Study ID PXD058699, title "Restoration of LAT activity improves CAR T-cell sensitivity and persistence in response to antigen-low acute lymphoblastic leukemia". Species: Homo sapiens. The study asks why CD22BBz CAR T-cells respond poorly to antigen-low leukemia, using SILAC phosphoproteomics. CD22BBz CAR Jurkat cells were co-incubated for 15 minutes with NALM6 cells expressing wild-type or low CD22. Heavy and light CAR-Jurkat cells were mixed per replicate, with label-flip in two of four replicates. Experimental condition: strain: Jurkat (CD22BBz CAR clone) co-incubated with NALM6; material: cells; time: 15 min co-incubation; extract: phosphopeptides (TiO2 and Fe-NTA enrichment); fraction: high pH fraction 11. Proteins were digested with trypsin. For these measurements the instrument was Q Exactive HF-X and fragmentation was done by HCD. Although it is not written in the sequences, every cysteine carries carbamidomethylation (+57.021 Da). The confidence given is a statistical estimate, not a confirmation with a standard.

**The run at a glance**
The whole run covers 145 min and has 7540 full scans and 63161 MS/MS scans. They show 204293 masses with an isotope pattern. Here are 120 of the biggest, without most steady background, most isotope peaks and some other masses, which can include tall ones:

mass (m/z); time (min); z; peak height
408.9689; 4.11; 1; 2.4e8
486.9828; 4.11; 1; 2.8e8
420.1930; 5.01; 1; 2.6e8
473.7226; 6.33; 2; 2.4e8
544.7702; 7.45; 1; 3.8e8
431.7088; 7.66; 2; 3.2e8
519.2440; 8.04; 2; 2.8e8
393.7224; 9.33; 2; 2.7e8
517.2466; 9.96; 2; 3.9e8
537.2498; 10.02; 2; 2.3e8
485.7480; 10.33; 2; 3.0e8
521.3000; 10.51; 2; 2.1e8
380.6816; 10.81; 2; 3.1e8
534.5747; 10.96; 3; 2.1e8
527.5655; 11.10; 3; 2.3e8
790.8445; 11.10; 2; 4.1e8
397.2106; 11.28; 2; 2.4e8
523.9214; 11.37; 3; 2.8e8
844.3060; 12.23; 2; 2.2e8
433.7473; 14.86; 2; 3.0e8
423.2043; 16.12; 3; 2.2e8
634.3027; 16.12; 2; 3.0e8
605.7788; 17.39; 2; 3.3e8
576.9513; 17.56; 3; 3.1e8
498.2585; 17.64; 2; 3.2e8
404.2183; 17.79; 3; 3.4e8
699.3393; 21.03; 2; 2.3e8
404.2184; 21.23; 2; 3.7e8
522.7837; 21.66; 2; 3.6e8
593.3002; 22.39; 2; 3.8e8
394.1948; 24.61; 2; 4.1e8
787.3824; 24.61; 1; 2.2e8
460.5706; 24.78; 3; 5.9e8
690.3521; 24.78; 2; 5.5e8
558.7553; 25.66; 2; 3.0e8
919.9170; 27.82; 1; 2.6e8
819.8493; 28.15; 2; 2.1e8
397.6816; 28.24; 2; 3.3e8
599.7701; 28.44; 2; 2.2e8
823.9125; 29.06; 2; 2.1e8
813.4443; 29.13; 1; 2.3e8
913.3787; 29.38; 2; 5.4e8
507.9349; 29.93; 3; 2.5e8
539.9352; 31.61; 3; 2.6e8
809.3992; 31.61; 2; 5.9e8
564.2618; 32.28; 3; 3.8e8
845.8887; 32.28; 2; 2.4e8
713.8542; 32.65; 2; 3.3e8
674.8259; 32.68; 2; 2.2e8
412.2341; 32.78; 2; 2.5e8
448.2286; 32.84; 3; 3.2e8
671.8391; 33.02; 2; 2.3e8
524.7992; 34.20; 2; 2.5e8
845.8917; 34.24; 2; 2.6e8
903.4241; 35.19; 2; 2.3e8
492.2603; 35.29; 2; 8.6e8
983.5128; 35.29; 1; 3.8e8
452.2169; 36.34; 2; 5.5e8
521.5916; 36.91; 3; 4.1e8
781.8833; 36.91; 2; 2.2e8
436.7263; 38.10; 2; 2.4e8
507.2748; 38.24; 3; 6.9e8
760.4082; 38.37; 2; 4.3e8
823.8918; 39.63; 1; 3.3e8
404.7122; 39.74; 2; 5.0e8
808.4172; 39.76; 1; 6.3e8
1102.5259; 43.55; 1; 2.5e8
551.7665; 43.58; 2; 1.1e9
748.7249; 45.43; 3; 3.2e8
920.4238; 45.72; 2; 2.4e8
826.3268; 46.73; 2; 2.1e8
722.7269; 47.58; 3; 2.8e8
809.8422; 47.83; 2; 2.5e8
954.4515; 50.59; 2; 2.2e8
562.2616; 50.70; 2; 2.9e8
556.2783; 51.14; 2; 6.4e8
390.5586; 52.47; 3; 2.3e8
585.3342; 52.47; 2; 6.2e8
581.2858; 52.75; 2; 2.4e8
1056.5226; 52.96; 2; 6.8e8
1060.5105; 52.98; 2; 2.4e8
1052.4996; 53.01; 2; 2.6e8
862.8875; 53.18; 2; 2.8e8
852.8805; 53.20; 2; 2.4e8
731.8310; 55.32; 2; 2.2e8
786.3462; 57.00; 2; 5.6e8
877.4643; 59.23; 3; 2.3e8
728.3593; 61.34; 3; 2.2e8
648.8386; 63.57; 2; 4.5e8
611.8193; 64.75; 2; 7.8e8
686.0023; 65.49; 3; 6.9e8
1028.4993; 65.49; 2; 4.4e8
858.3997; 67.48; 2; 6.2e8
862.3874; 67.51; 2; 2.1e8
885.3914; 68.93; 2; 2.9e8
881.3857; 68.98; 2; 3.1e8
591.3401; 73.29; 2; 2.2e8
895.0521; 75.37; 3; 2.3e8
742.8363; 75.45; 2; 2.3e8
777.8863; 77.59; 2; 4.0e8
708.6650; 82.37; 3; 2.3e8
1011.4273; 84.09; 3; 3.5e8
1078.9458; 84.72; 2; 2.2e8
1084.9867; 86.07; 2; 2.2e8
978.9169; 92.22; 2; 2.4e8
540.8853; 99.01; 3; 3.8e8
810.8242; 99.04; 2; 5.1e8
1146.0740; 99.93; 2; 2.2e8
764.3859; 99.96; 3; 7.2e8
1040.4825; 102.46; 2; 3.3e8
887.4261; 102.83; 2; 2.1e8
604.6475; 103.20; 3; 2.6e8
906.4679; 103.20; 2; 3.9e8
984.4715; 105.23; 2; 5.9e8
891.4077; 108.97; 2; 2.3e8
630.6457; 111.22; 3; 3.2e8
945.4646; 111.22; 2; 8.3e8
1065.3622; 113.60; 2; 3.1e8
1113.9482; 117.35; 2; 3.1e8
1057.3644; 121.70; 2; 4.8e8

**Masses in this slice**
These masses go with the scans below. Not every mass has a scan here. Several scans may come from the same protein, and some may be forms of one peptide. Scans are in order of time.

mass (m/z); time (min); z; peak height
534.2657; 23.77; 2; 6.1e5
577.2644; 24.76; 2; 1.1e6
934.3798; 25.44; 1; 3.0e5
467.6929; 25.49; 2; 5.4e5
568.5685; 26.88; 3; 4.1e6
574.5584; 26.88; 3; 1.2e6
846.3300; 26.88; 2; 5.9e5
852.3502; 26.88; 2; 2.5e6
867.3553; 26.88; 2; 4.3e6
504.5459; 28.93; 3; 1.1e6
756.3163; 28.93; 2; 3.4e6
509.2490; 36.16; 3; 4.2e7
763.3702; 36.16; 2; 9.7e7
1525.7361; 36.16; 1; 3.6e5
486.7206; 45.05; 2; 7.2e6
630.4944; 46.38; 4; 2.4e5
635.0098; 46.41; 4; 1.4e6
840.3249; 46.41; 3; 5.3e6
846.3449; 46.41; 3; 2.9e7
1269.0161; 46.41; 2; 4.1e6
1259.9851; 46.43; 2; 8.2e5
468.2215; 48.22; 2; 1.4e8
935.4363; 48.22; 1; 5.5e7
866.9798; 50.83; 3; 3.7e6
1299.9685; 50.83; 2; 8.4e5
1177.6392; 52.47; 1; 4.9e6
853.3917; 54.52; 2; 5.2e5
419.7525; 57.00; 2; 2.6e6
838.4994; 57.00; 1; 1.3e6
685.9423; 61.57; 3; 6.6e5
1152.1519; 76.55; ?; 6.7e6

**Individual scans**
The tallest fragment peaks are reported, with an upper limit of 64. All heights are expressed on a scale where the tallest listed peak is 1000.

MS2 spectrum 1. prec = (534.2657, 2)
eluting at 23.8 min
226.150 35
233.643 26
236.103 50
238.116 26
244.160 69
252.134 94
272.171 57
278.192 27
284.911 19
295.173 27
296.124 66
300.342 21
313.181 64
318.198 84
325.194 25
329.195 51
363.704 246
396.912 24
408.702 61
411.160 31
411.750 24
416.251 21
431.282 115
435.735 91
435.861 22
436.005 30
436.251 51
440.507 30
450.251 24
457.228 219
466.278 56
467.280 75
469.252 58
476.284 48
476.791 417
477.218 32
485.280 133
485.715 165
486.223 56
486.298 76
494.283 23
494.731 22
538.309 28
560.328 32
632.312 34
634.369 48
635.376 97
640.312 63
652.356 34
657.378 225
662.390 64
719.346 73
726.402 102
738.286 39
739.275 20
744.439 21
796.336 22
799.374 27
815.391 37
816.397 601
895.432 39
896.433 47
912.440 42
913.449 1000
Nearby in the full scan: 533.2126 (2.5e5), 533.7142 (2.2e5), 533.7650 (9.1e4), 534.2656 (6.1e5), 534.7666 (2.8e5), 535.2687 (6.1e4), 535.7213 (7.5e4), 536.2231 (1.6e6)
Interpretation: GPPPSYGGSSR[Label:13C(6)] [0.99]
Annotation:
| m/z | ion |
|---|---|
| 469.252 | y5 |
| 632.312 | y6 +Y |
| 719.346 | y7 +S |
| 816.397 | y8 +P |
| 408.702 | y8²⁺ |
| 913.449 | y9 +P |
| 457.228 | y9²⁺ |
| 252.134 | b3 +GPP |
| 799.374 | y8-NH3 |
| 895.432 | y9-H2O |

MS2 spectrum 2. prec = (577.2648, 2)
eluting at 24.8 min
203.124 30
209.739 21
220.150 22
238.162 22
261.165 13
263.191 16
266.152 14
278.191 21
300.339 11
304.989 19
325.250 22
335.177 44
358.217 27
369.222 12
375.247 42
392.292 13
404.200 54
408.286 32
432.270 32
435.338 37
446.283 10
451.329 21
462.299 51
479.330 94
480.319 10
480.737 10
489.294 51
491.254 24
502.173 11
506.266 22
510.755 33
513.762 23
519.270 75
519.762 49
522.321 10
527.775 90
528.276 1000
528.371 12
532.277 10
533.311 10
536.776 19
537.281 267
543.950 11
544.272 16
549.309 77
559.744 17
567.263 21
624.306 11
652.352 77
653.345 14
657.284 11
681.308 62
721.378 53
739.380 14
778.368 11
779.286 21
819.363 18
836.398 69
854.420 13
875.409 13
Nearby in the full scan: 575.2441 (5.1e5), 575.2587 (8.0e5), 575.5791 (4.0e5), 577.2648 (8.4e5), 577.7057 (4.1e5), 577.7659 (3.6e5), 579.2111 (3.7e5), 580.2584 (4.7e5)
Interpretation: GR[Label:13C(6)]DS[Phospho]YGGPPR[Label:13C(6)] [0.99]
Annotation:
| m/z | ion |
|---|---|
| 278.191 | y2 +PR[Label:13C(6)] |
| 375.247 | y3 +P |
| 432.270 | y4 +G |
| 489.294 | y5 +G |
| 652.352 | y6 +Y |
| 819.363 | y7 +S[Phospho] |
| 220.150 | b2 +GR[Label:13C(6)] |
| 335.177 | b3 +D |
| 502.173 | b4 +S[Phospho] |
| 779.286 | b7 +YGG |
| 261.165 | y2-NH3 |
| 358.217 | y3-NH3 |
| 721.378 | y7-H3PO4 |
| 836.398 | y8-H3PO4 |
| 203.124 | b2-NH3 |
| 404.200 | b4-H3PO4 |
| 567.263 | b5-H3PO4 |
| 681.308 | b7-H3PO4 |
| 778.368 | b8-H3PO4 |
| 875.409 | b9-H3PO4 |
| 528.276 | prec-H3PO4²⁺ |

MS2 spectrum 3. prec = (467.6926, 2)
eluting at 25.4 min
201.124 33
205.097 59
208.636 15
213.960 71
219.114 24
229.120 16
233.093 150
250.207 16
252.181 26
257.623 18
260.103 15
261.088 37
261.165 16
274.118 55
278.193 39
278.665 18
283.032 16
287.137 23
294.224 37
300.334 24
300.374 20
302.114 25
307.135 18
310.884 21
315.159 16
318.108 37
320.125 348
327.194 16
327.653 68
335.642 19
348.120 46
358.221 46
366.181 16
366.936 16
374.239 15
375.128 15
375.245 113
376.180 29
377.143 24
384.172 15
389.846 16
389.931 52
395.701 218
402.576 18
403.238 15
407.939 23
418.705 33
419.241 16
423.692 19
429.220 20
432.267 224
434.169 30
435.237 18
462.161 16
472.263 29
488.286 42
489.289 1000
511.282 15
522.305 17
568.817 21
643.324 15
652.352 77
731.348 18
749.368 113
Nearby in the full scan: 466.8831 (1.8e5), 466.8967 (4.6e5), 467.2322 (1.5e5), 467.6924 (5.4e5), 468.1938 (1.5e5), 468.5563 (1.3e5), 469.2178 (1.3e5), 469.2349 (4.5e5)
Against scan 2, this peptide measures about 219.14 Da lighter. Recurring here: that scan's y2, y3, y4, y5 and y6. Moved by the same mass: scan 2's b4 to 283.032 (b2 here).
Interpretation: DS[Phospho]YGGPPR[Label:13C(6)] [0.99]
Annotation:
| m/z | ion |
|---|---|
| 278.193 | y2 +PR[Label:13C(6)] |
| 375.245 | y3 +P |
| 432.267 | y4 +G |
| 489.289 | y5 +G |
| 652.352 | y6 +Y |
| 283.032 | b2 +DS[Phospho] |
| 261.165 | y2-NH3 |
| 358.221 | y3-NH3 |
| 472.263 | y5-NH3 |
| 348.120 | b3-H3PO4 |
| 462.161 | b5-H3PO4 |
| 418.705 | prec-H3PO4²⁺ |

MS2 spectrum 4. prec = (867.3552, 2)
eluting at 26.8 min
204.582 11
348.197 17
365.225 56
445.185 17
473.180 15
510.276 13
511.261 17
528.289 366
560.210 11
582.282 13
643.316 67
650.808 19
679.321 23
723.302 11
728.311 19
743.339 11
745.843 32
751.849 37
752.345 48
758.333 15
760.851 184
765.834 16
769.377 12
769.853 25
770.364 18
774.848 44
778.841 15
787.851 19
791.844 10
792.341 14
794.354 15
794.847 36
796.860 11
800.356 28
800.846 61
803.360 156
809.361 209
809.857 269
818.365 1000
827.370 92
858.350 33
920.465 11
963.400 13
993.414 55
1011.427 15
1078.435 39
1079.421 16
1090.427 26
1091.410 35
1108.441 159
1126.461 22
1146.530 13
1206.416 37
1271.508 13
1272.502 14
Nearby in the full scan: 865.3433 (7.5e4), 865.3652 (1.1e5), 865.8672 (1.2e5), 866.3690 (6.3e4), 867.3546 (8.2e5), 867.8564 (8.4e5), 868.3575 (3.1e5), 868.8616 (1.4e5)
Interpretation: DYGHSS[Phospho]SR[Label:13C(6)]DDYPSR[Label:13C(6)] [0.50]; or DYGHSSS[Phospho]R[Label:13C(6)]DDYPSR[Label:13C(6)] [0.40]; or DYGHS[Phospho]SSR[Label:13C(6)]DDYPSR[Label:13C(6)] [0.05]
The peaks do not settle the modification site.
Annotation, taking the likeliest candidate:
| m/z | ion |
|---|---|
| 365.225 | y3 +PSR[Label:13C(6)] |
| 528.289 | y4 +Y |
| 643.316 | y5 +D |
| 920.465 | y7 +R[Label:13C(6)]D |
| 728.311 | y12²⁺ |
| 473.180 | b4 |
| 560.210 | b5 +S |
| 1206.416 | b10 |
| 348.197 | y3-NH3 |
| 510.276 | y4-H2O |
| 511.261 | y4-NH3 |
| 582.282 | y10-H3PO4²⁺ |
| 650.808 | y11-H3PO4²⁺ |
| 679.321 | y12-H3PO4²⁺ |
| 760.851 | y13-H3PO4²⁺ |
| 993.414 | b9-H3PO4 |
| 1108.441 | b10-H3PO4 |
| 1271.508 | b11-H3PO4 |
| 445.185 | a4 |
| 818.365 | prec-H3PO4²⁺ |
| 858.350 | prec-H2O²⁺ |
| 1272.502 | b11-H3PO4 isotope |

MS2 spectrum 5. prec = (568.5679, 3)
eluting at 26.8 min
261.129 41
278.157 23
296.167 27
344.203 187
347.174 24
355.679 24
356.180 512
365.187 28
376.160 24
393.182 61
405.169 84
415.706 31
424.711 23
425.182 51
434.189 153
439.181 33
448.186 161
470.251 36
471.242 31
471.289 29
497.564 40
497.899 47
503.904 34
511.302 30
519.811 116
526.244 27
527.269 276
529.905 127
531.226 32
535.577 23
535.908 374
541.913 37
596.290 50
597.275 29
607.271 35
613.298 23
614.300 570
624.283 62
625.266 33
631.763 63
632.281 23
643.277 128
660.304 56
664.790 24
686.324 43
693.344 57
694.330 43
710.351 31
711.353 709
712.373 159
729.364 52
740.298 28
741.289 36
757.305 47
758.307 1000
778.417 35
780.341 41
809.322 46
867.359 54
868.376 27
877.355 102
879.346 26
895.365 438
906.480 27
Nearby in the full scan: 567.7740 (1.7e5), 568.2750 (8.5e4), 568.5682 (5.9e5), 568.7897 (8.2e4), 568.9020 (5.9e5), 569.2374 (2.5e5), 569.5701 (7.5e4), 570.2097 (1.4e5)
Interpretation: DR[Label:13C(6)]DYSDHPSGGS[Phospho]YR[Label:13C(6)] [0.95]
Annotation:
| m/z | ion |
|---|---|
| 344.203 | y2 +YR[Label:13C(6)] |
| 405.169 | y7²⁺ |
| 278.157 | b2 +DR[Label:13C(6)] |
| 393.182 | b3 +D |
| 643.277 | b5 +YS |
| 758.307 | b6 +D |
| 895.365 | b7 +H |
| 448.186 | b7²⁺ |
| 470.251 | y4-H3PO4 |
| 527.269 | y5-H3PO4 |
| 614.300 | y6-H3PO4 |
| 711.353 | y7-H3PO4 |
| 356.180 | y7-H3PO4²⁺ |
| 424.711 | y8-H3PO4²⁺ |
| 607.271 | y11-H3PO4²⁺ |
| 664.790 | y12-H3PO4²⁺ |
| 261.129 | b2-NH3 |
| 376.160 | b3-NH3 |
| 625.266 | b5-H2O |
| 740.298 | b6-H2O |
| 877.355 | b7-H2O |
| 439.181 | b7-H2O²⁺ |
| 531.226 | b9-H2O²⁺ |
| 631.763 | b12-H3PO4²⁺ |
| 365.187 | a3 |
| 535.908 | prec-H3PO4³⁺ |

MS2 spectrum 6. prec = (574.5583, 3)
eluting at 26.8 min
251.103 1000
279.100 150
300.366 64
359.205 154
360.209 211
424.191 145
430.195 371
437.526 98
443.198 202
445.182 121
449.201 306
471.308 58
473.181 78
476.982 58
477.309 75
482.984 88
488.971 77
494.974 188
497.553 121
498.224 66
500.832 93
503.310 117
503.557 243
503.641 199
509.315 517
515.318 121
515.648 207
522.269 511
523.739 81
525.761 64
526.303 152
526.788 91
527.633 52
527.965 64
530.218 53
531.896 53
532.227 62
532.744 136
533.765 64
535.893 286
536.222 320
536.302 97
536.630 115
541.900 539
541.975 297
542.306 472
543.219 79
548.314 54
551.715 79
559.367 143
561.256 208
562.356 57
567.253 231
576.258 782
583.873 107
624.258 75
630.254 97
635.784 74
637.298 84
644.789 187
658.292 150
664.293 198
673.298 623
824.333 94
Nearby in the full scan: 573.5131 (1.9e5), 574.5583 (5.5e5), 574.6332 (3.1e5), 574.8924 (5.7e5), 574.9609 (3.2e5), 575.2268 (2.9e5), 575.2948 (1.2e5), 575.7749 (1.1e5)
Interpretation: DYGHSS[Phospho]SRDDYPSR [0.65]; or DYGHSSS[Phospho]RDDYPSR [0.25]; or DYGHS[Phospho]SSRDDYPSR [0.10]
The peaks do not settle the modification site.
Annotation, taking the likeliest candidate:
| m/z | ion |
|---|---|
| 359.205 | y3 +PSR |
| 522.269 | y4 +Y |
| 637.298 | y5 +D |
| 279.100 | b2 +DY |
| 473.181 | b4 +GH |
| 532.744 | y9-H3PO4²⁺ |
| 576.258 | y10-H3PO4²⁺ |
| 644.789 | y11-H3PO4²⁺ |
| 673.298 | y12-H3PO4²⁺ |
| 551.715 | b10-H3PO4²⁺ |
| 251.103 | a2 |
| 445.182 | a4 |
| 541.900 | prec-H3PO4³⁺ |

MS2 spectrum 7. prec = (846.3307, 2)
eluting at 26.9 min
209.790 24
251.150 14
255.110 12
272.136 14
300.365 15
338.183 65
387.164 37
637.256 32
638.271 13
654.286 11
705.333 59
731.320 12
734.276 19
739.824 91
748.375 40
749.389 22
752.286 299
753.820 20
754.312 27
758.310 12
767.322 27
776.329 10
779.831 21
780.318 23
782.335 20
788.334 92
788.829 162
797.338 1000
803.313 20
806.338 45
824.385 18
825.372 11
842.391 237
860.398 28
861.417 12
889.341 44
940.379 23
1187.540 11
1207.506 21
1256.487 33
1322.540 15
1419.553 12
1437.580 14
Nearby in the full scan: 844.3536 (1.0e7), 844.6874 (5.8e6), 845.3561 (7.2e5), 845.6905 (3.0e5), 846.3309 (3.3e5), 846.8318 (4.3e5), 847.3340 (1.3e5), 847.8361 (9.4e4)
Interpretation: DRDYSDHPSGGS[Phospho]YR [0.65]; or DRDYSDHPS[Phospho]GGSYR [0.30]
The peaks do not settle the modification site.
Annotation, taking the likeliest candidate:
| m/z | ion |
|---|---|
| 338.183 | y2 +YR |
| 803.313 | y7 |
| 940.379 | y8 +H |
| 272.136 | b2 +DR |
| 387.164 | b3 +D |
| 637.256 | b5 +YS |
| 752.286 | b6 +D |
| 889.341 | b7 +H |
| 705.333 | y7-H3PO4 |
| 842.391 | y8-H3PO4 |
| 1207.506 | y11-H3PO4 |
| 1322.540 | y12-H3PO4 |
| 739.824 | y13-H3PO4²⁺ |
| 255.110 | b2-NH3 |
| 734.276 | b6-H2O |
| 1256.487 | b12-H3PO4 |
| 1419.553 | b13-H3PO4 |
| 797.338 | prec-H3PO4²⁺ |

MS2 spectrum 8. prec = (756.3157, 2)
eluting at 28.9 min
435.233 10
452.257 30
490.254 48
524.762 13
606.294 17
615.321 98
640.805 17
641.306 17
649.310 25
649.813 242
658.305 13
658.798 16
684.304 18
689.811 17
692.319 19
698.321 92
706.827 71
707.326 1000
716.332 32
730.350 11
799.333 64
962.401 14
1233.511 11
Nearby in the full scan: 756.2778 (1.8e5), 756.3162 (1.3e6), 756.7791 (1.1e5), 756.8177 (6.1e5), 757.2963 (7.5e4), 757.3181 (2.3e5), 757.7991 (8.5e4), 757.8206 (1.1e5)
Interpretation: DSYS[Phospho]SR[Label:13C(6)]DYPSSR[Label:13C(6)] [0.90]; or DSYSS[Phospho]R[Label:13C(6)]DYPSSR[Label:13C(6)] [0.05]
The peaks do not settle the modification site.
Annotation, taking the likeliest candidate:
| m/z | ion |
|---|---|
| 452.257 | y4 |
| 615.321 | y5 +Y |
| 730.350 | y6 +D |
| 490.254 | y8²⁺ +SR[Label:13C(6)] |
| 435.233 | y4-NH3 |
| 524.762 | y9-H3PO4²⁺ |
| 606.294 | y10-H3PO4²⁺ |
| 649.813 | y11-H3PO4²⁺ |
| 684.304 | b6-H3PO4 |
| 799.333 | b7-H3PO4 |
| 962.401 | b8-H3PO4 |
| 1233.511 | b11-H3PO4 |
| 707.326 | prec-H3PO4²⁺ |

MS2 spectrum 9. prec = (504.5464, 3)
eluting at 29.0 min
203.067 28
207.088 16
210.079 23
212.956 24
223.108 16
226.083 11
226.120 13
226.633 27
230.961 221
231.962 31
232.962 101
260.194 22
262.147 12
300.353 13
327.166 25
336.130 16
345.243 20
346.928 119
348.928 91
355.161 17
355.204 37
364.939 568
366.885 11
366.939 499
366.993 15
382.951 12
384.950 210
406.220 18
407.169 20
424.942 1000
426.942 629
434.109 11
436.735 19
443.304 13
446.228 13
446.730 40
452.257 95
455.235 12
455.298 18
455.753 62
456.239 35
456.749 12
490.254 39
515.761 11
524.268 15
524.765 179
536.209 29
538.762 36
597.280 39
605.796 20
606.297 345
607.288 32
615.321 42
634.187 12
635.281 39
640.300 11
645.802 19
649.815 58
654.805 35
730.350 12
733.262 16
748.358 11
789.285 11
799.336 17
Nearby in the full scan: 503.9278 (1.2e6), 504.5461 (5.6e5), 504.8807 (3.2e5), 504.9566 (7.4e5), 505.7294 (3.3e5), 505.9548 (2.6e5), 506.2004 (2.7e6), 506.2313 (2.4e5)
The same neutral mass as scan 8, at another charge and at about the same time. Recurring here: scan 8's y4, y5, y6 and y8²⁺.
Interpretation: DSYS[Phospho]SR[Label:13C(6)]DYPSSR[Label:13C(6)] [0.80]
Annotation:
| m/z | ion |
|---|---|
| 355.204 | y3 +SSR[Label:13C(6)] |
| 452.257 | y4 +P |
| 226.633 | y4²⁺ |
| 615.321 | y5 +Y |
| 730.350 | y6 +D |
| 490.254 | y8²⁺ +SR[Label:13C(6)] |
| 203.067 | b2 +DS |
| 524.765 | y9-H3PO4²⁺ |
| 606.297 | y10-H3PO4²⁺ |
| 649.815 | y11-H3PO4²⁺ |
| 799.336 | b7-H3PO4 |

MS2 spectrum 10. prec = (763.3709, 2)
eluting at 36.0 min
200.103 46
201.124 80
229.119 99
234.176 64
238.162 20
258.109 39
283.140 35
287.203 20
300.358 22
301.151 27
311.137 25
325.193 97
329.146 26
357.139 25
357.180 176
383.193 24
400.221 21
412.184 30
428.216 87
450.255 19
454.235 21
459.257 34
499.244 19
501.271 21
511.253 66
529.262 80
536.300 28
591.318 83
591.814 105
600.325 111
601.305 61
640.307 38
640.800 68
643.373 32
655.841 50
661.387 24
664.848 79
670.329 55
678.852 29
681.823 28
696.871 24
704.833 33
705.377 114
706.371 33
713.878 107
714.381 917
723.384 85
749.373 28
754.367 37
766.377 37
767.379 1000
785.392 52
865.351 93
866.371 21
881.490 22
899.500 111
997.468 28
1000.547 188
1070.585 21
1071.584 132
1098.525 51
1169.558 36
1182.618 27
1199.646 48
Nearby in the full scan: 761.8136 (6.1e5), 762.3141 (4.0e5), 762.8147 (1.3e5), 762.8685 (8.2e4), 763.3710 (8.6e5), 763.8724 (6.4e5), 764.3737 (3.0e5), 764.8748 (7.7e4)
Interpretation: VEQATK[Label:2H(4)]PS[Phospho]FESGR[Label:13C(6)] [0.99]
Annotation:
| m/z | ion |
|---|---|
| 238.162 | y2 +GR[Label:13C(6)] |
| 325.193 | y3 +S |
| 454.235 | y4 +E |
| 601.305 | y5 +F |
| 865.351 | y7 +PS[Phospho] |
| 997.468 | y8 +K[Label:2H(4)] |
| 499.244 | y8²⁺ |
| 1098.525 | y9 +T |
| 1169.558 | y10 +A |
| 229.119 | b2 +VE |
| 357.180 | b3 +Q |
| 428.216 | b4 +A |
| 529.262 | b5 +T |
| 661.387 | b6 +K[Label:2H(4)] |
| 670.329 | y6-H3PO4 |
| 767.379 | y7-H3PO4 |
| 899.500 | y8-H3PO4 |
| 450.255 | y8-H3PO4²⁺ |
| 1000.547 | y9-H3PO4 |
| 1071.584 | y10-H3PO4 |
| 536.300 | y10-H3PO4²⁺ |
| 1199.646 | y11-H3PO4 |
| 600.325 | y11-H3PO4²⁺ |
| 640.307 | y11-H2O²⁺ |
| 640.800 | y11-NH3²⁺ |
| 664.848 | y12-H3PO4²⁺ |
| 704.833 | y12-H2O²⁺ |
| 511.253 | b5-H2O |
| 643.373 | b6-H2O |
| 201.124 | a2 |
| 400.221 | a4 |
| 501.271 | a5 |
| 714.381 | prec-H3PO4²⁺ |
| 754.367 | prec-H2O²⁺ |
| 200.103 | int(QA) |
| 234.176 | int(TK[Label:2H(4)]) |
| 258.109 | int(EQ) |
| 283.140 | int(QAT-H2O) |
| 301.151 | int(QAT) |
| 311.137 | int(EQA-H2O) |
| 329.146 | int(EQA) |

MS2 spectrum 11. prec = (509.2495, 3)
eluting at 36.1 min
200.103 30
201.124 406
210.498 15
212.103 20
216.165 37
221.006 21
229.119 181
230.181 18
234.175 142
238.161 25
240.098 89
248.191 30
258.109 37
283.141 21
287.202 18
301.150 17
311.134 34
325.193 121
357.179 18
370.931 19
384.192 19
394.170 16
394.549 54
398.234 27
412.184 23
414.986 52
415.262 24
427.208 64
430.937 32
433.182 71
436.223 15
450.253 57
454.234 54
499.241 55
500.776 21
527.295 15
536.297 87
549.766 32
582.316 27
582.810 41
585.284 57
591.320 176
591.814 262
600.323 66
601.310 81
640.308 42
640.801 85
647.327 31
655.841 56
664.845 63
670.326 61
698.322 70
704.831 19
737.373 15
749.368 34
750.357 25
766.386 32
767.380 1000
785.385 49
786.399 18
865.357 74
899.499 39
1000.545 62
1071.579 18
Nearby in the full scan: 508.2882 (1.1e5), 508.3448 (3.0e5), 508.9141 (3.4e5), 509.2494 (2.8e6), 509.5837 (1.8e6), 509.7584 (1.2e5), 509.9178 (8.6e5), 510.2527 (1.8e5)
Same neutral mass as scan 10, at another charge and at about the same time. Shared peaks include scan 10's b2, b3, y2, y3, y4, y5, y7 and y8²⁺.
Interpretation: VEQATK[Label:2H(4)]PS[Phospho]FESGR[Label:13C(6)] [0.99]
Annotation:
| m/z | ion |
|---|---|
| 238.161 | y2 +GR[Label:13C(6)] |
| 325.193 | y3 +S |
| 454.234 | y4 +E |
| 601.310 | y5 +F |
| 865.357 | y7 +PS[Phospho] |
| 433.182 | y7²⁺ |
| 499.241 | y8²⁺ +K[Label:2H(4)] |
| 549.766 | y9²⁺ +T |
| 585.284 | y10²⁺ +A |
| 229.119 | b2 +VE |
| 357.179 | b3 +Q |
| 436.223 | y4-H2O |
| 670.326 | y6-H3PO4 |
| 767.380 | y7-H3PO4 |
| 384.192 | y7-H3PO4²⁺ |
| 899.499 | y8-H3PO4 |
| 450.253 | y8-H3PO4²⁺ |
| 1000.545 | y9-H3PO4 |
| 500.776 | y9-H3PO4²⁺ |
| 1071.579 | y10-H3PO4 |
| 536.297 | y10-H3PO4²⁺ |
| 600.323 | y11-H3PO4²⁺ |
| 640.308 | y11-H2O²⁺ |
| 640.801 | y11-NH3²⁺ |
| 664.845 | y12-H3PO4²⁺ |
| 704.831 | y12-H2O²⁺ |
| 201.124 | a2 |
| 200.103 | int(QA) |
| 216.165 | int(TK[Label:2H(4)]-H2O) |
| 230.181 | int(K[Label:2H(4)]P) |
| 234.175 | int(TK[Label:2H(4)]) |
| 240.098 | int(EQ-H2O) |
| 258.109 | int(EQ) |
| 283.141 | int(QAT-H2O) |
| 301.150 | int(QAT) |

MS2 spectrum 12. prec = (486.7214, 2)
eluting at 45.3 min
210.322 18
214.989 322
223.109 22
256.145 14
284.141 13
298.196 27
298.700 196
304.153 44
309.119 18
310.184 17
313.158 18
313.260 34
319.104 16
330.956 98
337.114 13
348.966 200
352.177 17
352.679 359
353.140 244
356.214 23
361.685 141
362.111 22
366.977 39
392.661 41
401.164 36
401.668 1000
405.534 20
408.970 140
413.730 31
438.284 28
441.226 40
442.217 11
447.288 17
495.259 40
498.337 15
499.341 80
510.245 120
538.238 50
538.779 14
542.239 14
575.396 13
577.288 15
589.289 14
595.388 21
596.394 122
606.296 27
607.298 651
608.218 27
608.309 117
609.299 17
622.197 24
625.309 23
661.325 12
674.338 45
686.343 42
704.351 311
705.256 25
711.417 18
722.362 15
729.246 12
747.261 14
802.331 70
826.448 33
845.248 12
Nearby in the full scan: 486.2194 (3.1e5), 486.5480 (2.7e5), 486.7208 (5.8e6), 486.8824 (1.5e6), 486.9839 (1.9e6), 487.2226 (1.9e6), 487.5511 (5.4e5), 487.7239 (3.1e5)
Interpretation: GLPPS[Phospho]MER[Label:13C(6)] [0.99]
Annotation:
| m/z | ion |
|---|---|
| 310.184 | y2 +ER[Label:13C(6)] |
| 441.226 | y3 +M |
| 608.218 | y4 +S[Phospho] |
| 353.140 | y5²⁺ +P |
| 802.331 | y6 +P |
| 401.668 | y6²⁺ |
| 510.245 | y4-H3PO4 |
| 607.298 | y5-H3PO4 |
| 304.153 | y5-H3PO4²⁺ |
| 704.351 | y6-H3PO4 |
| 352.679 | y6-H3PO4²⁺ |
| 392.661 | y6-H2O²⁺ |
| 362.111 | int(PPS[Phospho]) |
| 622.197 | int(PPS[Phospho]ME) |

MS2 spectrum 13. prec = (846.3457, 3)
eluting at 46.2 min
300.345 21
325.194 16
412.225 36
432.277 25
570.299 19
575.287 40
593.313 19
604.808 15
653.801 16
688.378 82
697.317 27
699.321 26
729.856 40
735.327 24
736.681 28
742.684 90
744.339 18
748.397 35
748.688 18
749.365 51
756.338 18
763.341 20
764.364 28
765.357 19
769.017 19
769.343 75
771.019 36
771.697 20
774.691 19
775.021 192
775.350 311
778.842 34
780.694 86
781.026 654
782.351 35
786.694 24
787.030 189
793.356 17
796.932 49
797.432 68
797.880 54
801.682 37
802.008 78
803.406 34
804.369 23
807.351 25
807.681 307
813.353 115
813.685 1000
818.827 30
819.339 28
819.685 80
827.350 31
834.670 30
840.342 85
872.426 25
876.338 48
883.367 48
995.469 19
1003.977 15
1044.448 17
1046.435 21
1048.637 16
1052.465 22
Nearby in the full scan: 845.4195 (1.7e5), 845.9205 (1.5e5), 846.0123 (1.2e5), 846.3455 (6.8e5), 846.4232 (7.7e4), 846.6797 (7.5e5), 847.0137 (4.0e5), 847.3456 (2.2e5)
Interpretation: DGYGGSR[Label:13C(6)]DS[Phospho]YSS[Phospho]SR[Label:13C(6)]SDLYSSGR[Label:13C(6)] [0.45]; or DGYGGSR[Label:13C(6)]DS[Phospho]YSSSR[Label:13C(6)]S[Phospho]DLYSSGR[Label:13C(6)] [0.40]; or DGYGGSR[Label:13C(6)]DS[Phospho]YSSS[Phospho]R[Label:13C(6)]SDLYSSGR[Label:13C(6)] [0.10]
The peaks do not settle the modification site.
Annotation, taking the likeliest candidate:
| m/z | ion |
|---|---|
| 325.194 | y3 +SGR[Label:13C(6)] |
| 412.225 | y4 +S |
| 575.287 | y5 +Y |
| 688.378 | y6 +L |
| 803.406 | y7 +D |
| 570.299 | y10²⁺ +SR[Label:13C(6)]S |
| 653.801 | y11²⁺ +S[Phospho] |
| 697.317 | y12²⁺ +S |
| 778.842 | y13²⁺ +Y |
| 1044.448 | y17²⁺ |
| 699.321 | b7 |
| 872.426 | y8-H2O |
| 604.808 | y11-H3PO4²⁺ |
| 729.856 | y13-H3PO4²⁺ |
| 813.353 | y14-H3PO4²⁺ |
| 1052.465 | y19-H3PO4²⁺ |
| 883.367 | b9-H3PO4 |
| 1046.435 | b10-H3PO4 |
| 818.827 | b15-H3PO4²⁺ |
| 876.338 | b16-H3PO4²⁺ |
| 813.685 | prec-H3PO4³⁺ |
| 840.342 | prec-H2O³⁺ |

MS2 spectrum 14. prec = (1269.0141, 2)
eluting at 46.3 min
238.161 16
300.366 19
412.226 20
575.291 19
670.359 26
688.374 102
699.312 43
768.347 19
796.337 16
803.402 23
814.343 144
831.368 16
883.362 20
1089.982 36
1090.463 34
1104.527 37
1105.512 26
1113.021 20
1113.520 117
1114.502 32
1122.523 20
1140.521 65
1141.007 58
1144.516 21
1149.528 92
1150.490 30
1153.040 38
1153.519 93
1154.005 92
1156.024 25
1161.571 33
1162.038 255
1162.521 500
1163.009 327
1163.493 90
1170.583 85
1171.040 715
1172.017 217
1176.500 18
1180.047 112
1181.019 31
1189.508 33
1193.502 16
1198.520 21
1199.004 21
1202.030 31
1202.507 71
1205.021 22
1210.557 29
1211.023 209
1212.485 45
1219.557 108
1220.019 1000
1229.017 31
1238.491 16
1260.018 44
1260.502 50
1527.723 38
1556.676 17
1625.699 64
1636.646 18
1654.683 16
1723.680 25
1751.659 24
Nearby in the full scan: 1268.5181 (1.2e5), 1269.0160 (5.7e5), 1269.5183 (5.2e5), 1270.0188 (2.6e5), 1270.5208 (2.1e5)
Interpretation: DGYGGSR[Label:13C(6)]DS[Phospho]YSSSR[Label:13C(6)]S[Phospho]DLYSSGR[Label:13C(6)] [0.30]; or DGYGGSR[Label:13C(6)]DS[Phospho]YSSS[Phospho]R[Label:13C(6)]SDLYSSGR[Label:13C(6)] [0.10]; or DGYGGSR[Label:13C(6)]DS[Phospho]YSS[Phospho]SR[Label:13C(6)]SDLYSSGR[Label:13C(6)] [0.10]; or DGYGGSR[Label:13C(6)]DSYSSS[Phospho]R[Label:13C(6)]S[Phospho]DLYSSGR[Label:13C(6)] [0.10]
The peaks do not settle the modification site.
Annotation, taking the likeliest candidate:
| m/z | ion |
|---|---|
| 238.161 | y2 +GR[Label:13C(6)] |
| 412.226 | y4 +SS |
| 575.291 | y5 +Y |
| 688.374 | y6 +L |
| 803.402 | y7 +D |
| 1219.557 | y10 +SR[Label:13C(6)]S[Phospho] |
| 1556.676 | y13 +YSS |
| 1723.680 | y14 +S[Phospho] |
| 699.312 | b7 |
| 814.343 | b8 +D |
| 670.359 | y6-H2O |
| 1114.502 | y9-H2O |
| 1625.699 | y14-H3PO4 |
| 1162.521 | y21-H3PO4²⁺ |
| 796.337 | b8-H2O |
| 883.362 | b9-H3PO4 |
| 1636.646 | b15-H3PO4 |
| 1751.659 | b16-H3PO4 |
| 1220.019 | prec-H3PO4²⁺ |
| 1260.018 | prec-H2O²⁺ |
| 1260.502 | prec-NH3²⁺ |

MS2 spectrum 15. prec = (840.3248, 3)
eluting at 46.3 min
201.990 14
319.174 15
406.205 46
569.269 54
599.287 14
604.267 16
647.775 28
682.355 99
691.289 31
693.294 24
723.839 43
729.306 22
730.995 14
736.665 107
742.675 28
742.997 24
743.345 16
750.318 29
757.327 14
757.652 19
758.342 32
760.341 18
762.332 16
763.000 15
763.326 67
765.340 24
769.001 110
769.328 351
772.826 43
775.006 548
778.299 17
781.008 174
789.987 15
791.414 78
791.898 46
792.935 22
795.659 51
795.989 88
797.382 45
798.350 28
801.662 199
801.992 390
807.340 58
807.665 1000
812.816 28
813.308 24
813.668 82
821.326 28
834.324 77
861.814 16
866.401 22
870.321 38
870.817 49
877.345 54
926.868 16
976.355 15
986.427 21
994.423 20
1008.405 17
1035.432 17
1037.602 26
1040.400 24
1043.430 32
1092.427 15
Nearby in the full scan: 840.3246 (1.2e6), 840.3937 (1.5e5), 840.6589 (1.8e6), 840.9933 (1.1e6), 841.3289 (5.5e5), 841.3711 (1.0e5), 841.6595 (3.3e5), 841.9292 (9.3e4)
Interpretation: DGYGGSRDS[Phospho]YSSSRS[Phospho]DLYSSGR [0.95]
Annotation:
| m/z | ion |
|---|---|
| 319.174 | y3 +SGR |
| 406.205 | y4 +S |
| 569.269 | y5 +Y |
| 682.355 | y6 +L |
| 797.382 | y7 +D |
| 604.267 | y10²⁺ +SRS[Phospho] |
| 647.775 | y11²⁺ +S |
| 691.289 | y12²⁺ +S |
| 772.826 | y13²⁺ +Y |
| 1092.427 | y19²⁺ |
| 693.294 | b7 |
| 778.299 | b14²⁺ |
| 866.401 | y8-H3PO4 |
| 723.839 | y13-H3PO4²⁺ |
| 807.340 | y14-H3PO4²⁺ |
| 986.427 | y17-H3PO4²⁺ |
| 1043.430 | y19-H3PO4²⁺ |
| 877.345 | b9-H3PO4 |
| 1040.400 | b10-H3PO4 |
| 729.306 | b14-H3PO4²⁺ |
| 812.816 | b15-H3PO4²⁺ |
| 870.321 | b16-H3PO4²⁺ |
| 926.868 | b17-H3PO4²⁺ |
| 1008.405 | b18-H3PO4²⁺ |
| 807.665 | prec-H3PO4³⁺ |
| 834.324 | prec-H2O³⁺ |
| 870.817 | b16-H3PO4²⁺ isotope |

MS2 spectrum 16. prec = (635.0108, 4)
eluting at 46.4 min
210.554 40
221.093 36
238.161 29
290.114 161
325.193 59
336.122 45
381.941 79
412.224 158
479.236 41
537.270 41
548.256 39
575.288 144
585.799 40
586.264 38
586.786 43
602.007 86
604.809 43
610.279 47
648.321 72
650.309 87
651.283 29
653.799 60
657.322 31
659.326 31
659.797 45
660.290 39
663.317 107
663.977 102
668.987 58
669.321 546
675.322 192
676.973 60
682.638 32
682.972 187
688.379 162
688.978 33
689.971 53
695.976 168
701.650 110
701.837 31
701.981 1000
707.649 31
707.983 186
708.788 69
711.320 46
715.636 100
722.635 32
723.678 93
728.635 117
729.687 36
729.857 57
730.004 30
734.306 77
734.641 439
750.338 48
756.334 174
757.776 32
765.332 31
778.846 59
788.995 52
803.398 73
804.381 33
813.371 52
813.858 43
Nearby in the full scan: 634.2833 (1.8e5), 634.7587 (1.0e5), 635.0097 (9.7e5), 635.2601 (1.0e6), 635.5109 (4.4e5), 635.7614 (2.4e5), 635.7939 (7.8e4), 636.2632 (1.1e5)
Interpretation: DGYGGSR[Label:13C(6)]DS[Phospho]YSSSR[Label:13C(6)]S[Phospho]DLYSSGR[Label:13C(6)] [0.25]; or DGYGGS[Phospho]R[Label:13C(6)]DSYSSSR[Label:13C(6)]S[Phospho]DLYSSGR[Label:13C(6)] [0.20]; or DGYGGSR[Label:13C(6)]DS[Phospho]YSSS[Phospho]R[Label:13C(6)]SDLYSSGR[Label:13C(6)] [0.15]; or DGYGGS[Phospho]R[Label:13C(6)]DSYSSS[Phospho]R[Label:13C(6)]SDLYSSGR[Label:13C(6)] [0.15]
The peaks do not settle the modification site.
Annotation, taking the likeliest candidate:
| m/z | ion |
|---|---|
| 238.161 | y2 +GR[Label:13C(6)] |
| 325.193 | y3 +S |
| 412.224 | y4 +S |
| 575.288 | y5 +Y |
| 688.379 | y6 +L |
| 803.398 | y7 +D |
| 610.279 | y10²⁺ +SR[Label:13C(6)]S[Phospho] |
| 653.799 | y11²⁺ +S |
| 778.846 | y13²⁺ +YS |
| 715.636 | y18³⁺ |
| 734.641 | y19³⁺ +G |
| 788.995 | y20³⁺ +Y |
| 336.122 | b3 +DGY |
| 604.809 | y11-H3PO4²⁺ |
| 648.321 | y12-H3PO4²⁺ |
| 729.857 | y13-H3PO4²⁺ |

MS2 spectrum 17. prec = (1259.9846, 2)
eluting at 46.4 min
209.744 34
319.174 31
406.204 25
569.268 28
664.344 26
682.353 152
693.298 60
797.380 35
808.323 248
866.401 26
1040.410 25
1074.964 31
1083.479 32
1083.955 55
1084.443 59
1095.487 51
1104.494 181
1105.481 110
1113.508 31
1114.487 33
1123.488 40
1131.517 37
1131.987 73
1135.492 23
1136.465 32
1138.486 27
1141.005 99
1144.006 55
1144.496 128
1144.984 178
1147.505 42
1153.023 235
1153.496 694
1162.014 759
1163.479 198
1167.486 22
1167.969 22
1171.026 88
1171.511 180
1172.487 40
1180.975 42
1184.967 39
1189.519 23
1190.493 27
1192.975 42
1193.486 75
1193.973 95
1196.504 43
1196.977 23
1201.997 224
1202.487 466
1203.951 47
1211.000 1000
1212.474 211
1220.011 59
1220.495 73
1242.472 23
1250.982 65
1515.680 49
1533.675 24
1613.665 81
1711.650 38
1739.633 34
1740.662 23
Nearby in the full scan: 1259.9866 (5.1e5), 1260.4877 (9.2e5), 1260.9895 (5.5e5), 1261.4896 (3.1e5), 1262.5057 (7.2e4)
Interpretation: DGYGGSRDS[Phospho]YSSSRS[Phospho]DLYSSGR [0.35]; or DGYGGSRDS[Phospho]YSSS[Phospho]RSDLYSSGR [0.10]; or DGYGGSRDSYS[Phospho]SSRS[Phospho]DLYSSGR [0.10]; or DGYGGSRDSYSS[Phospho]SRS[Phospho]DLYSSGR [0.10]
The peaks do not settle the modification site.
Annotation, taking the likeliest candidate:
| m/z | ion |
|---|---|
| 319.174 | y3 +SGR |
| 406.204 | y4 +S |
| 569.268 | y5 +Y |
| 682.353 | y6 +L |
| 797.380 | y7 +D |
| 1711.650 | y14 |
| 693.298 | b7 |
| 808.323 | b8 +D |
| 664.344 | y6-H2O |
| 866.401 | y8-H3PO4 |
| 1190.493 | y10-NH3 |
| 1613.665 | y14-H3PO4 |
| 1040.410 | b10-H3PO4 |
| 1739.633 | b16-H3PO4 |
| 1211.000 | prec-H3PO4²⁺ |
| 1250.982 | prec-H2O²⁺ |

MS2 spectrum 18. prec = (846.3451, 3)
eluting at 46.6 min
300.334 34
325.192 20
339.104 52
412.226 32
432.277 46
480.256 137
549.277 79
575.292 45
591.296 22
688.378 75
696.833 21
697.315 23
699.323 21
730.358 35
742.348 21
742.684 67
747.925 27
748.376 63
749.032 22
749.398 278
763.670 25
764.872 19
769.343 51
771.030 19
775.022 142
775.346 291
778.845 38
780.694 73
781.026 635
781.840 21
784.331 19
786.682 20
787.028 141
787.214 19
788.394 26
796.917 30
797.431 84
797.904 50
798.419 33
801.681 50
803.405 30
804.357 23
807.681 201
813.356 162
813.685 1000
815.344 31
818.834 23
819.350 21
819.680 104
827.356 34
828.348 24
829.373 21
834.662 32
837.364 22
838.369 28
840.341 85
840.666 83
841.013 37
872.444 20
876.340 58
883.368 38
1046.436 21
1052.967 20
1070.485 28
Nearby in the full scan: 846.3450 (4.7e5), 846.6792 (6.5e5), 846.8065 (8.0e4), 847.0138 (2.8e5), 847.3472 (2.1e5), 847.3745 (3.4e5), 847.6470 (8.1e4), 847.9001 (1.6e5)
Interpretation: DGYGGSR[Label:13C(6)]DS[Phospho]YSSSR[Label:13C(6)]S[Phospho]DLYSSGR[Label:13C(6)] [0.35]; or DGYGGSR[Label:13C(6)]DS[Phospho]YSS[Phospho]SR[Label:13C(6)]SDLYSSGR[Label:13C(6)] [0.15]; or DGYGGSR[Label:13C(6)]DS[Phospho]YSSS[Phospho]R[Label:13C(6)]SDLYSSGR[Label:13C(6)] [0.15]; or DGYGGSR[Label:13C(6)]DS[Phospho]YS[Phospho]SSR[Label:13C(6)]SDLYSSGR[Label:13C(6)] [0.15]
The peaks do not settle the modification site.
Annotation, taking the likeliest candidate:
| m/z | ion |
|---|---|
| 325.192 | y3 +SGR[Label:13C(6)] |
| 412.226 | y4 +S |
| 575.292 | y5 +Y |
| 688.378 | y6 +L |
| 803.405 | y7 +D |
| 697.315 | y12²⁺ |
| 778.845 | y13²⁺ +Y |
| 699.323 | b7 |
| 784.331 | b14²⁺ |
| 813.356 | y14-H3PO4²⁺ |
| 883.368 | b9-H3PO4 |
| 1046.436 | b10-H3PO4 |
| 818.834 | b15-H3PO4²⁺ |
| 876.340 | b16-H3PO4²⁺ |
| 813.685 | prec-H3PO4³⁺ |
| 840.341 | prec-H2O³⁺ |
| 840.666 | prec-NH3³⁺ |

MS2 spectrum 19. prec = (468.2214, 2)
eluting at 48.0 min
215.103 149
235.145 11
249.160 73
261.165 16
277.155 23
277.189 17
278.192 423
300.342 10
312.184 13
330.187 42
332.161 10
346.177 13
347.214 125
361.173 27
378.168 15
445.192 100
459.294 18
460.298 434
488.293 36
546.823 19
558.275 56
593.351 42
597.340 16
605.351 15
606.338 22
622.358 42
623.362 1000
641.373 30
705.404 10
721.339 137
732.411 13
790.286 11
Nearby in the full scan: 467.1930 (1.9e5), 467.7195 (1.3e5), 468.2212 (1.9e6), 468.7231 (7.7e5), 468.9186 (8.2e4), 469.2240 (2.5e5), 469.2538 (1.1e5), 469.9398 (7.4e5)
Interpretation: DVYLS[Phospho]PR[Label:13C(6)] [0.99]
Annotation:
| m/z | ion |
|---|---|
| 278.192 | y2 +PR[Label:13C(6)] |
| 445.192 | y3 +S[Phospho] |
| 558.275 | y4 +L |
| 721.339 | y5 +Y |
| 361.173 | y5²⁺ |
| 215.103 | b2 +DV |
| 378.168 | b3 +Y |
| 261.165 | y2-NH3 |
| 347.214 | y3-H3PO4 |
| 460.298 | y4-H3PO4 |
| 623.362 | y5-H3PO4 |
| 312.184 | y5-H3PO4²⁺ |
| 249.160 | int(YL-CO) |
| 277.155 | int(YL) |

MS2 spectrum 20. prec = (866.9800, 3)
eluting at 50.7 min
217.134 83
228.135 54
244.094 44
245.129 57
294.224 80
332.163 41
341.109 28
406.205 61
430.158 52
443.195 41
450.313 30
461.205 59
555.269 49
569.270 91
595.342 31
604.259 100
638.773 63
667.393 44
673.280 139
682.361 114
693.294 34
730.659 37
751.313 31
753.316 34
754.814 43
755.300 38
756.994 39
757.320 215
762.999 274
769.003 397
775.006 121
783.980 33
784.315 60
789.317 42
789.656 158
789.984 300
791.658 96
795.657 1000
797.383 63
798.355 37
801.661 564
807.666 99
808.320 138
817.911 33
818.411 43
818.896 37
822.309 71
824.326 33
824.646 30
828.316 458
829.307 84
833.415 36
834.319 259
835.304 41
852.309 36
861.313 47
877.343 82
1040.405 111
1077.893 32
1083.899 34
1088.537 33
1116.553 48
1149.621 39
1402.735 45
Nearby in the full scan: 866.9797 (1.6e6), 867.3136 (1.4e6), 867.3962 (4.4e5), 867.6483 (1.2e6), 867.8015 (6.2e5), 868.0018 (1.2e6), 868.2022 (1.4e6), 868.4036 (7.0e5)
Relative to scan 15, the neutral mass is about 79.97 Da heavier. Shared peaks include that scan's b7, y4, y5, y6, y7 and y10²⁺.
Interpretation: DGYGGSRDS[Phospho]YSS[Phospho]S[Phospho]RSDLYSSGR [0.80]
Annotation:
| m/z | ion |
|---|---|
| 406.205 | y4 |
| 569.270 | y5 +Y |
| 682.361 | y6 +L |
| 797.383 | y7 +D |
| 604.259 | y10²⁺ +S[Phospho]RS |
| 693.294 | b7 |
| 808.320 | b8 +D |
| 555.269 | y10-H3PO4²⁺ |
| 638.773 | y11-H3PO4²⁺ |
| 877.343 | b9-H3PO4 |
| 1040.405 | b10-H3PO4 |
| 834.319 | prec-H3PO4³⁺ |
| 861.313 | prec-NH3³⁺ |

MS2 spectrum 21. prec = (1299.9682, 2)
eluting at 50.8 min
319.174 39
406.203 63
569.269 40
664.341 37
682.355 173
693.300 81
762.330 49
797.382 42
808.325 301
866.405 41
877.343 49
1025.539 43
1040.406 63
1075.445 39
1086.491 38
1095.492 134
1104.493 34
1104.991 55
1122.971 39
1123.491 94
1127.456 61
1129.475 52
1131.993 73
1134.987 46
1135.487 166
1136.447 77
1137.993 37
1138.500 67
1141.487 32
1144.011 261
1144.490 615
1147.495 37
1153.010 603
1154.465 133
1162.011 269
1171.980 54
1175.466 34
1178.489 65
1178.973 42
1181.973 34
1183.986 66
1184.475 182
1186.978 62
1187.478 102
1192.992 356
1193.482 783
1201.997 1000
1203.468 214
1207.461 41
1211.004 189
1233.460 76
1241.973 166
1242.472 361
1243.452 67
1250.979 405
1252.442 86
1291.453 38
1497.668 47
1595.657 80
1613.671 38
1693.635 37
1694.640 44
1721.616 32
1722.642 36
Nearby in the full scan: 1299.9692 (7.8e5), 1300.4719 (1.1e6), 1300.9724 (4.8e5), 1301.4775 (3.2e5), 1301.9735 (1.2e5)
Interpretation: DGYGGSRDS[Phospho]YSS[Phospho]SRS[Phospho]DLYSSGR [0.35]; or DGYGGSRDS[Phospho]YSSS[Phospho]RS[Phospho]DLYSSGR [0.35]; or DGYGGSRDS[Phospho]YS[Phospho]SSRS[Phospho]DLYSSGR [0.20]
The peaks do not settle the modification site.
Annotation, taking the likeliest candidate:
| m/z | ion |
|---|---|
| 319.174 | y3 +SGR |
| 406.203 | y4 +S |
| 569.269 | y5 +Y |
| 682.355 | y6 +L |
| 797.382 | y7 +D |
| 693.300 | b7 |
| 808.325 | b8 +D |
| 664.341 | y6-H2O |
| 866.405 | y8-H3PO4 |
| 1693.635 | y14-H3PO4 |
| 877.343 | b9-H3PO4 |
| 1040.406 | b10-H3PO4 |
| 1250.979 | prec-H3PO4²⁺ |
| 1291.453 | prec-NH3²⁺ |
| 1694.640 | y14-H3PO4 isotope |

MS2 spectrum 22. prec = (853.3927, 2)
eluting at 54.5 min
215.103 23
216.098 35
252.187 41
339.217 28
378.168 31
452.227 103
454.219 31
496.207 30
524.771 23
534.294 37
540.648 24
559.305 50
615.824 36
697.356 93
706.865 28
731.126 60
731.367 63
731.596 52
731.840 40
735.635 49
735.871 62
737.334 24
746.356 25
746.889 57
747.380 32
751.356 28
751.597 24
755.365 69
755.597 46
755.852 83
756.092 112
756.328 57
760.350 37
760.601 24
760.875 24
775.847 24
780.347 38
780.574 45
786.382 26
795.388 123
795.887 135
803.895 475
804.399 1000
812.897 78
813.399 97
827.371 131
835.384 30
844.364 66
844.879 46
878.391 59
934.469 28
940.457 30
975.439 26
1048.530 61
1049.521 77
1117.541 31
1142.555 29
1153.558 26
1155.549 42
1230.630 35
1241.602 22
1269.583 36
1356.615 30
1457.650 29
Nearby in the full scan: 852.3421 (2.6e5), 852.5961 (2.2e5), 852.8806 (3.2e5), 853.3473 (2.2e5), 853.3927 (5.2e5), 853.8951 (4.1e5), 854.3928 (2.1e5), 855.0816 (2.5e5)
Relative to scan 19, the neutral mass is about 770.34 Da heavier. The peaks in common include that scan's b2 and b3. Shifted by that mass, divided by the ion's charge: scan 19's y2 to 1048.530 (y9 here), y5²⁺ to 746.356 (y12²⁺ here).
Interpretation: DVYLS[Phospho]PR[Label:13C(6)]DDGYSTK[Label:2H(4)] [0.99]
Annotation:
| m/z | ion |
|---|---|
| 252.187 | y2 +TK[Label:2H(4)] |
| 339.217 | y3 +S |
| 559.305 | y5 +GY |
| 1048.530 | y9 |
| 524.771 | y9²⁺ |
| 746.356 | y12²⁺ +YLS[Phospho] |
| 795.887 | y13²⁺ +V |
| 215.103 | b2 +DV |
| 378.168 | b3 +Y |
| 1117.541 | y10-H3PO4 |
| 1230.630 | y11-H3PO4 |
| 615.824 | y11-H3PO4²⁺ |
| 697.356 | y12-H3PO4²⁺ |
| 737.334 | y12-H2O²⁺ |
| 746.889 | y13-H3PO4²⁺ |
| 934.469 | b8-H3PO4 |
| 1269.583 | b11-H3PO4 |
| 1356.615 | b12-H3PO4 |
| 1457.650 | b13-H3PO4 |
| 804.399 | prec-H3PO4²⁺ |
| 844.879 | prec-NH3²⁺ |

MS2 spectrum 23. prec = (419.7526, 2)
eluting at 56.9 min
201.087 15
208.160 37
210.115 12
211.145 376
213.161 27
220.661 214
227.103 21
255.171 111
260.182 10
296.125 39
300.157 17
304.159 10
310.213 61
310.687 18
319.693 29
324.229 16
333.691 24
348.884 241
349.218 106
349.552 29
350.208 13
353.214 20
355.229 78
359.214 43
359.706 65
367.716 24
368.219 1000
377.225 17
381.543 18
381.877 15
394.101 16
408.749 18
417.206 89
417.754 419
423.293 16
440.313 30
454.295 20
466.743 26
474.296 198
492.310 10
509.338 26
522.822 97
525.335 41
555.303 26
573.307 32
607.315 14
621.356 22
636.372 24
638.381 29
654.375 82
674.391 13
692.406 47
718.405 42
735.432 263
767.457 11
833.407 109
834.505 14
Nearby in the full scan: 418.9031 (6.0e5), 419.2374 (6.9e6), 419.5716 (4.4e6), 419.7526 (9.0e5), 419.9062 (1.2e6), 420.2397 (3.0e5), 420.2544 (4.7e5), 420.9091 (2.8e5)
Interpretation: ALEAVFGK[Label:2H(4)] [0.90]
Annotation:
| m/z | ion |
|---|---|
| 208.160 | y2 +GK[Label:2H(4)] |
| 355.229 | y3 +F |
| 454.295 | y4 +V |
| 525.335 | y5 +A |
| 654.375 | y6 +E |
| 767.457 | y7 +L |
| 636.372 | y6-H2O |

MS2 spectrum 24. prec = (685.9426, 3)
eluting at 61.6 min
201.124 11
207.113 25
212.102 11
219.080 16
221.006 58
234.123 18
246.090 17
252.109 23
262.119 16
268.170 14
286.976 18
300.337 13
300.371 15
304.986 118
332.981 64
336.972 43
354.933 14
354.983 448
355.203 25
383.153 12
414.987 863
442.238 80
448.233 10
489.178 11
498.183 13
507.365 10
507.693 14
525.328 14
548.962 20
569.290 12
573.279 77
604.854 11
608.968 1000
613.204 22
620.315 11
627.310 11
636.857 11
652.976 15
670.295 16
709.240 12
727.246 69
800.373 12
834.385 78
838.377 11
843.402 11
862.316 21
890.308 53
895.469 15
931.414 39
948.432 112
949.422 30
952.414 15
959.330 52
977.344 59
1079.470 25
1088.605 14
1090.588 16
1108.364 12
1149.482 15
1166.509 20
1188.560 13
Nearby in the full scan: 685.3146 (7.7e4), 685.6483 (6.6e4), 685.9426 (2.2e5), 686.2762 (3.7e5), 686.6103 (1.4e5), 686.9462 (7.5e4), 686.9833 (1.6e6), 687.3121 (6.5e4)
Interpretation: GGHMDDGGYSMNFNMSSSR[Label:13C(6)] [0.99]
Annotation:
| m/z | ion |
|---|---|
| 268.170 | y2 +SR[Label:13C(6)] |
| 355.203 | y3 +S |
| 442.238 | y4 +S |
| 573.279 | y5 +M |
| 834.385 | y7 +FN |
| 948.432 | y8 +N |
| 1079.470 | y9 +M |
| 1166.509 | y10 +S |
| 252.109 | b3 +GGH |
| 383.153 | b4 +M |
| 498.183 | b5 +D |
| 613.204 | b6 +D |
| 727.246 | b8 +GG |
| 890.308 | b9 +Y |
| 977.344 | b10 +S |
| 489.178 | b10²⁺ |
| 1108.364 | b11 +M |
| 670.295 | y6-NH3 |
| 931.414 | y8-NH3 |
| 1149.482 | y10-NH3 |
| 709.240 | b8-H2O |
| 959.330 | b10-H2O |
| 862.316 | a9 |

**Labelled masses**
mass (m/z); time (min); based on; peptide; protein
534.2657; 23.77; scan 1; GPPPSYGGSSR[Label:13C(6)]; RBMX (or a close relative)
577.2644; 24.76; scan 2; GR[Label:13C(6)]DS[Phospho]YGGPPR[Label:13C(6)]; RBMX (or a close relative)
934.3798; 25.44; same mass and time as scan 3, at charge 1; DS[Phospho]YGGPPR[Label:13C(6)]; RBMX (or a close relative)
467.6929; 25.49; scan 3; DS[Phospho]YGGPPR[Label:13C(6)]; RBMX (or a close relative)
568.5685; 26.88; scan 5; DR[Label:13C(6)]DYSDHPSGGS[Phospho]YR[Label:13C(6)]; RBMX (or a close relative)
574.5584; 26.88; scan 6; DYGHSS[Phospho]SRDDYPSR (site uncertain); RBMX (or a close relative)
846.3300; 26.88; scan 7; DRDYSDHPSGGS[Phospho]YR (site uncertain); RBMX (or a close relative)
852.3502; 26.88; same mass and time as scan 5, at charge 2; DR[Label:13C(6)]DYSDHPSGGS[Phospho]YR[Label:13C(6)]; RBMX (or a close relative)
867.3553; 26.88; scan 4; DYGHSS[Phospho]SR[Label:13C(6)]DDYPSR[Label:13C(6)] (site uncertain); RBMX (or a close relative)
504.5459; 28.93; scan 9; DSYS[Phospho]SR[Label:13C(6)]DYPSSR[Label:13C(6)] (uncertain); RBMX (or a close relative), if the peptide is right
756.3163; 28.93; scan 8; DSYS[Phospho]SR[Label:13C(6)]DYPSSR[Label:13C(6)] (site uncertain); RBMX (or a close relative)
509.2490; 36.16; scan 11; VEQATK[Label:2H(4)]PS[Phospho]FESGR[Label:13C(6)]; RBMX
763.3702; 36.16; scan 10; VEQATK[Label:2H(4)]PS[Phospho]FESGR[Label:13C(6)]; RBMX
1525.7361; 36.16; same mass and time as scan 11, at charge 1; VEQATK[Label:2H(4)]PS[Phospho]FESGR[Label:13C(6)]; RBMX
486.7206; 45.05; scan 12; GLPPS[Phospho]MER[Label:13C(6)]; RBMX
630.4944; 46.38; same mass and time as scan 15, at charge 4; DGYGGSRDS[Phospho]YSSSRS[Phospho]DLYSSGR; RBMX
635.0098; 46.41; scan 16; DGYGGSR[Label:13C(6)]DS[Phospho]YSSSR[Label:13C(6)]S[Phospho]DLYSSGR[Label:13C(6)] (only a guess); RBMX, if the peptide is right
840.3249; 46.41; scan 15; DGYGGSRDS[Phospho]YSSSRS[Phospho]DLYSSGR; RBMX
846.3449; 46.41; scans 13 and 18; DGYGGSR[Label:13C(6)]DS[Phospho]YSS[Phospho]SR[Label:13C(6)]SDLYSSGR[Label:13C(6)] (site uncertain); RBMX
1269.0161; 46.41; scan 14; DGYGGSR[Label:13C(6)]DS[Phospho]YSSSR[Label:13C(6)]S[Phospho]DLYSSGR[Label:13C(6)] (only a guess); RBMX, if the peptide is right
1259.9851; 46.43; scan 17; DGYGGSRDS[Phospho]YSSSRS[Phospho]DLYSSGR (only a guess); RBMX, if the peptide is right
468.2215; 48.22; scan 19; DVYLS[Phospho]PR[Label:13C(6)]; RBMX (or a close relative)
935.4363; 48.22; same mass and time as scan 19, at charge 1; DVYLS[Phospho]PR[Label:13C(6)]; RBMX (or a close relative)
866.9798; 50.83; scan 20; DGYGGSRDS[Phospho]YSS[Phospho]S[Phospho]RSDLYSSGR (uncertain); RBMX, if the peptide is right
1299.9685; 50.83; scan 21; DGYGGSRDS[Phospho]YSS[Phospho]SRS[Phospho]DLYSSGR (site uncertain); RBMX
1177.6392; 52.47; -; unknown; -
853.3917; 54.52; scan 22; DVYLS[Phospho]PR[Label:13C(6)]DDGYSTK[Label:2H(4)]; RBMX (or a close relative)
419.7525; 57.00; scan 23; ALEAVFGK[Label:2H(4)]; RBMX
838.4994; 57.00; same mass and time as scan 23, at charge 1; ALEAVFGK[Label:2H(4)]; RBMX
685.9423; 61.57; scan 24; GGHMDDGGYSMNFNMSSSR[Label:13C(6)]; RBMX (or a close relative)
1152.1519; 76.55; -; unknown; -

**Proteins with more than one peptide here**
- Scans 1, 2, 3, 4, 5, 6, 7, 8, 10, 11, 12, 13, 15, 18, 19, 21, 22, 23 and 24: 13 peptides of RNA-binding motif protein, X chromosome (RBMX, P38159). These scans cover residues 23-30, 81-93, 126-144, 186-195, 204-229, 245-258, 269-282, 299-309, 318-339 and 348-355 of its 391 residues. 9 of the peptides could also come from a close relative. Scans 9, 14, 16, 17 and 20 may belong here too.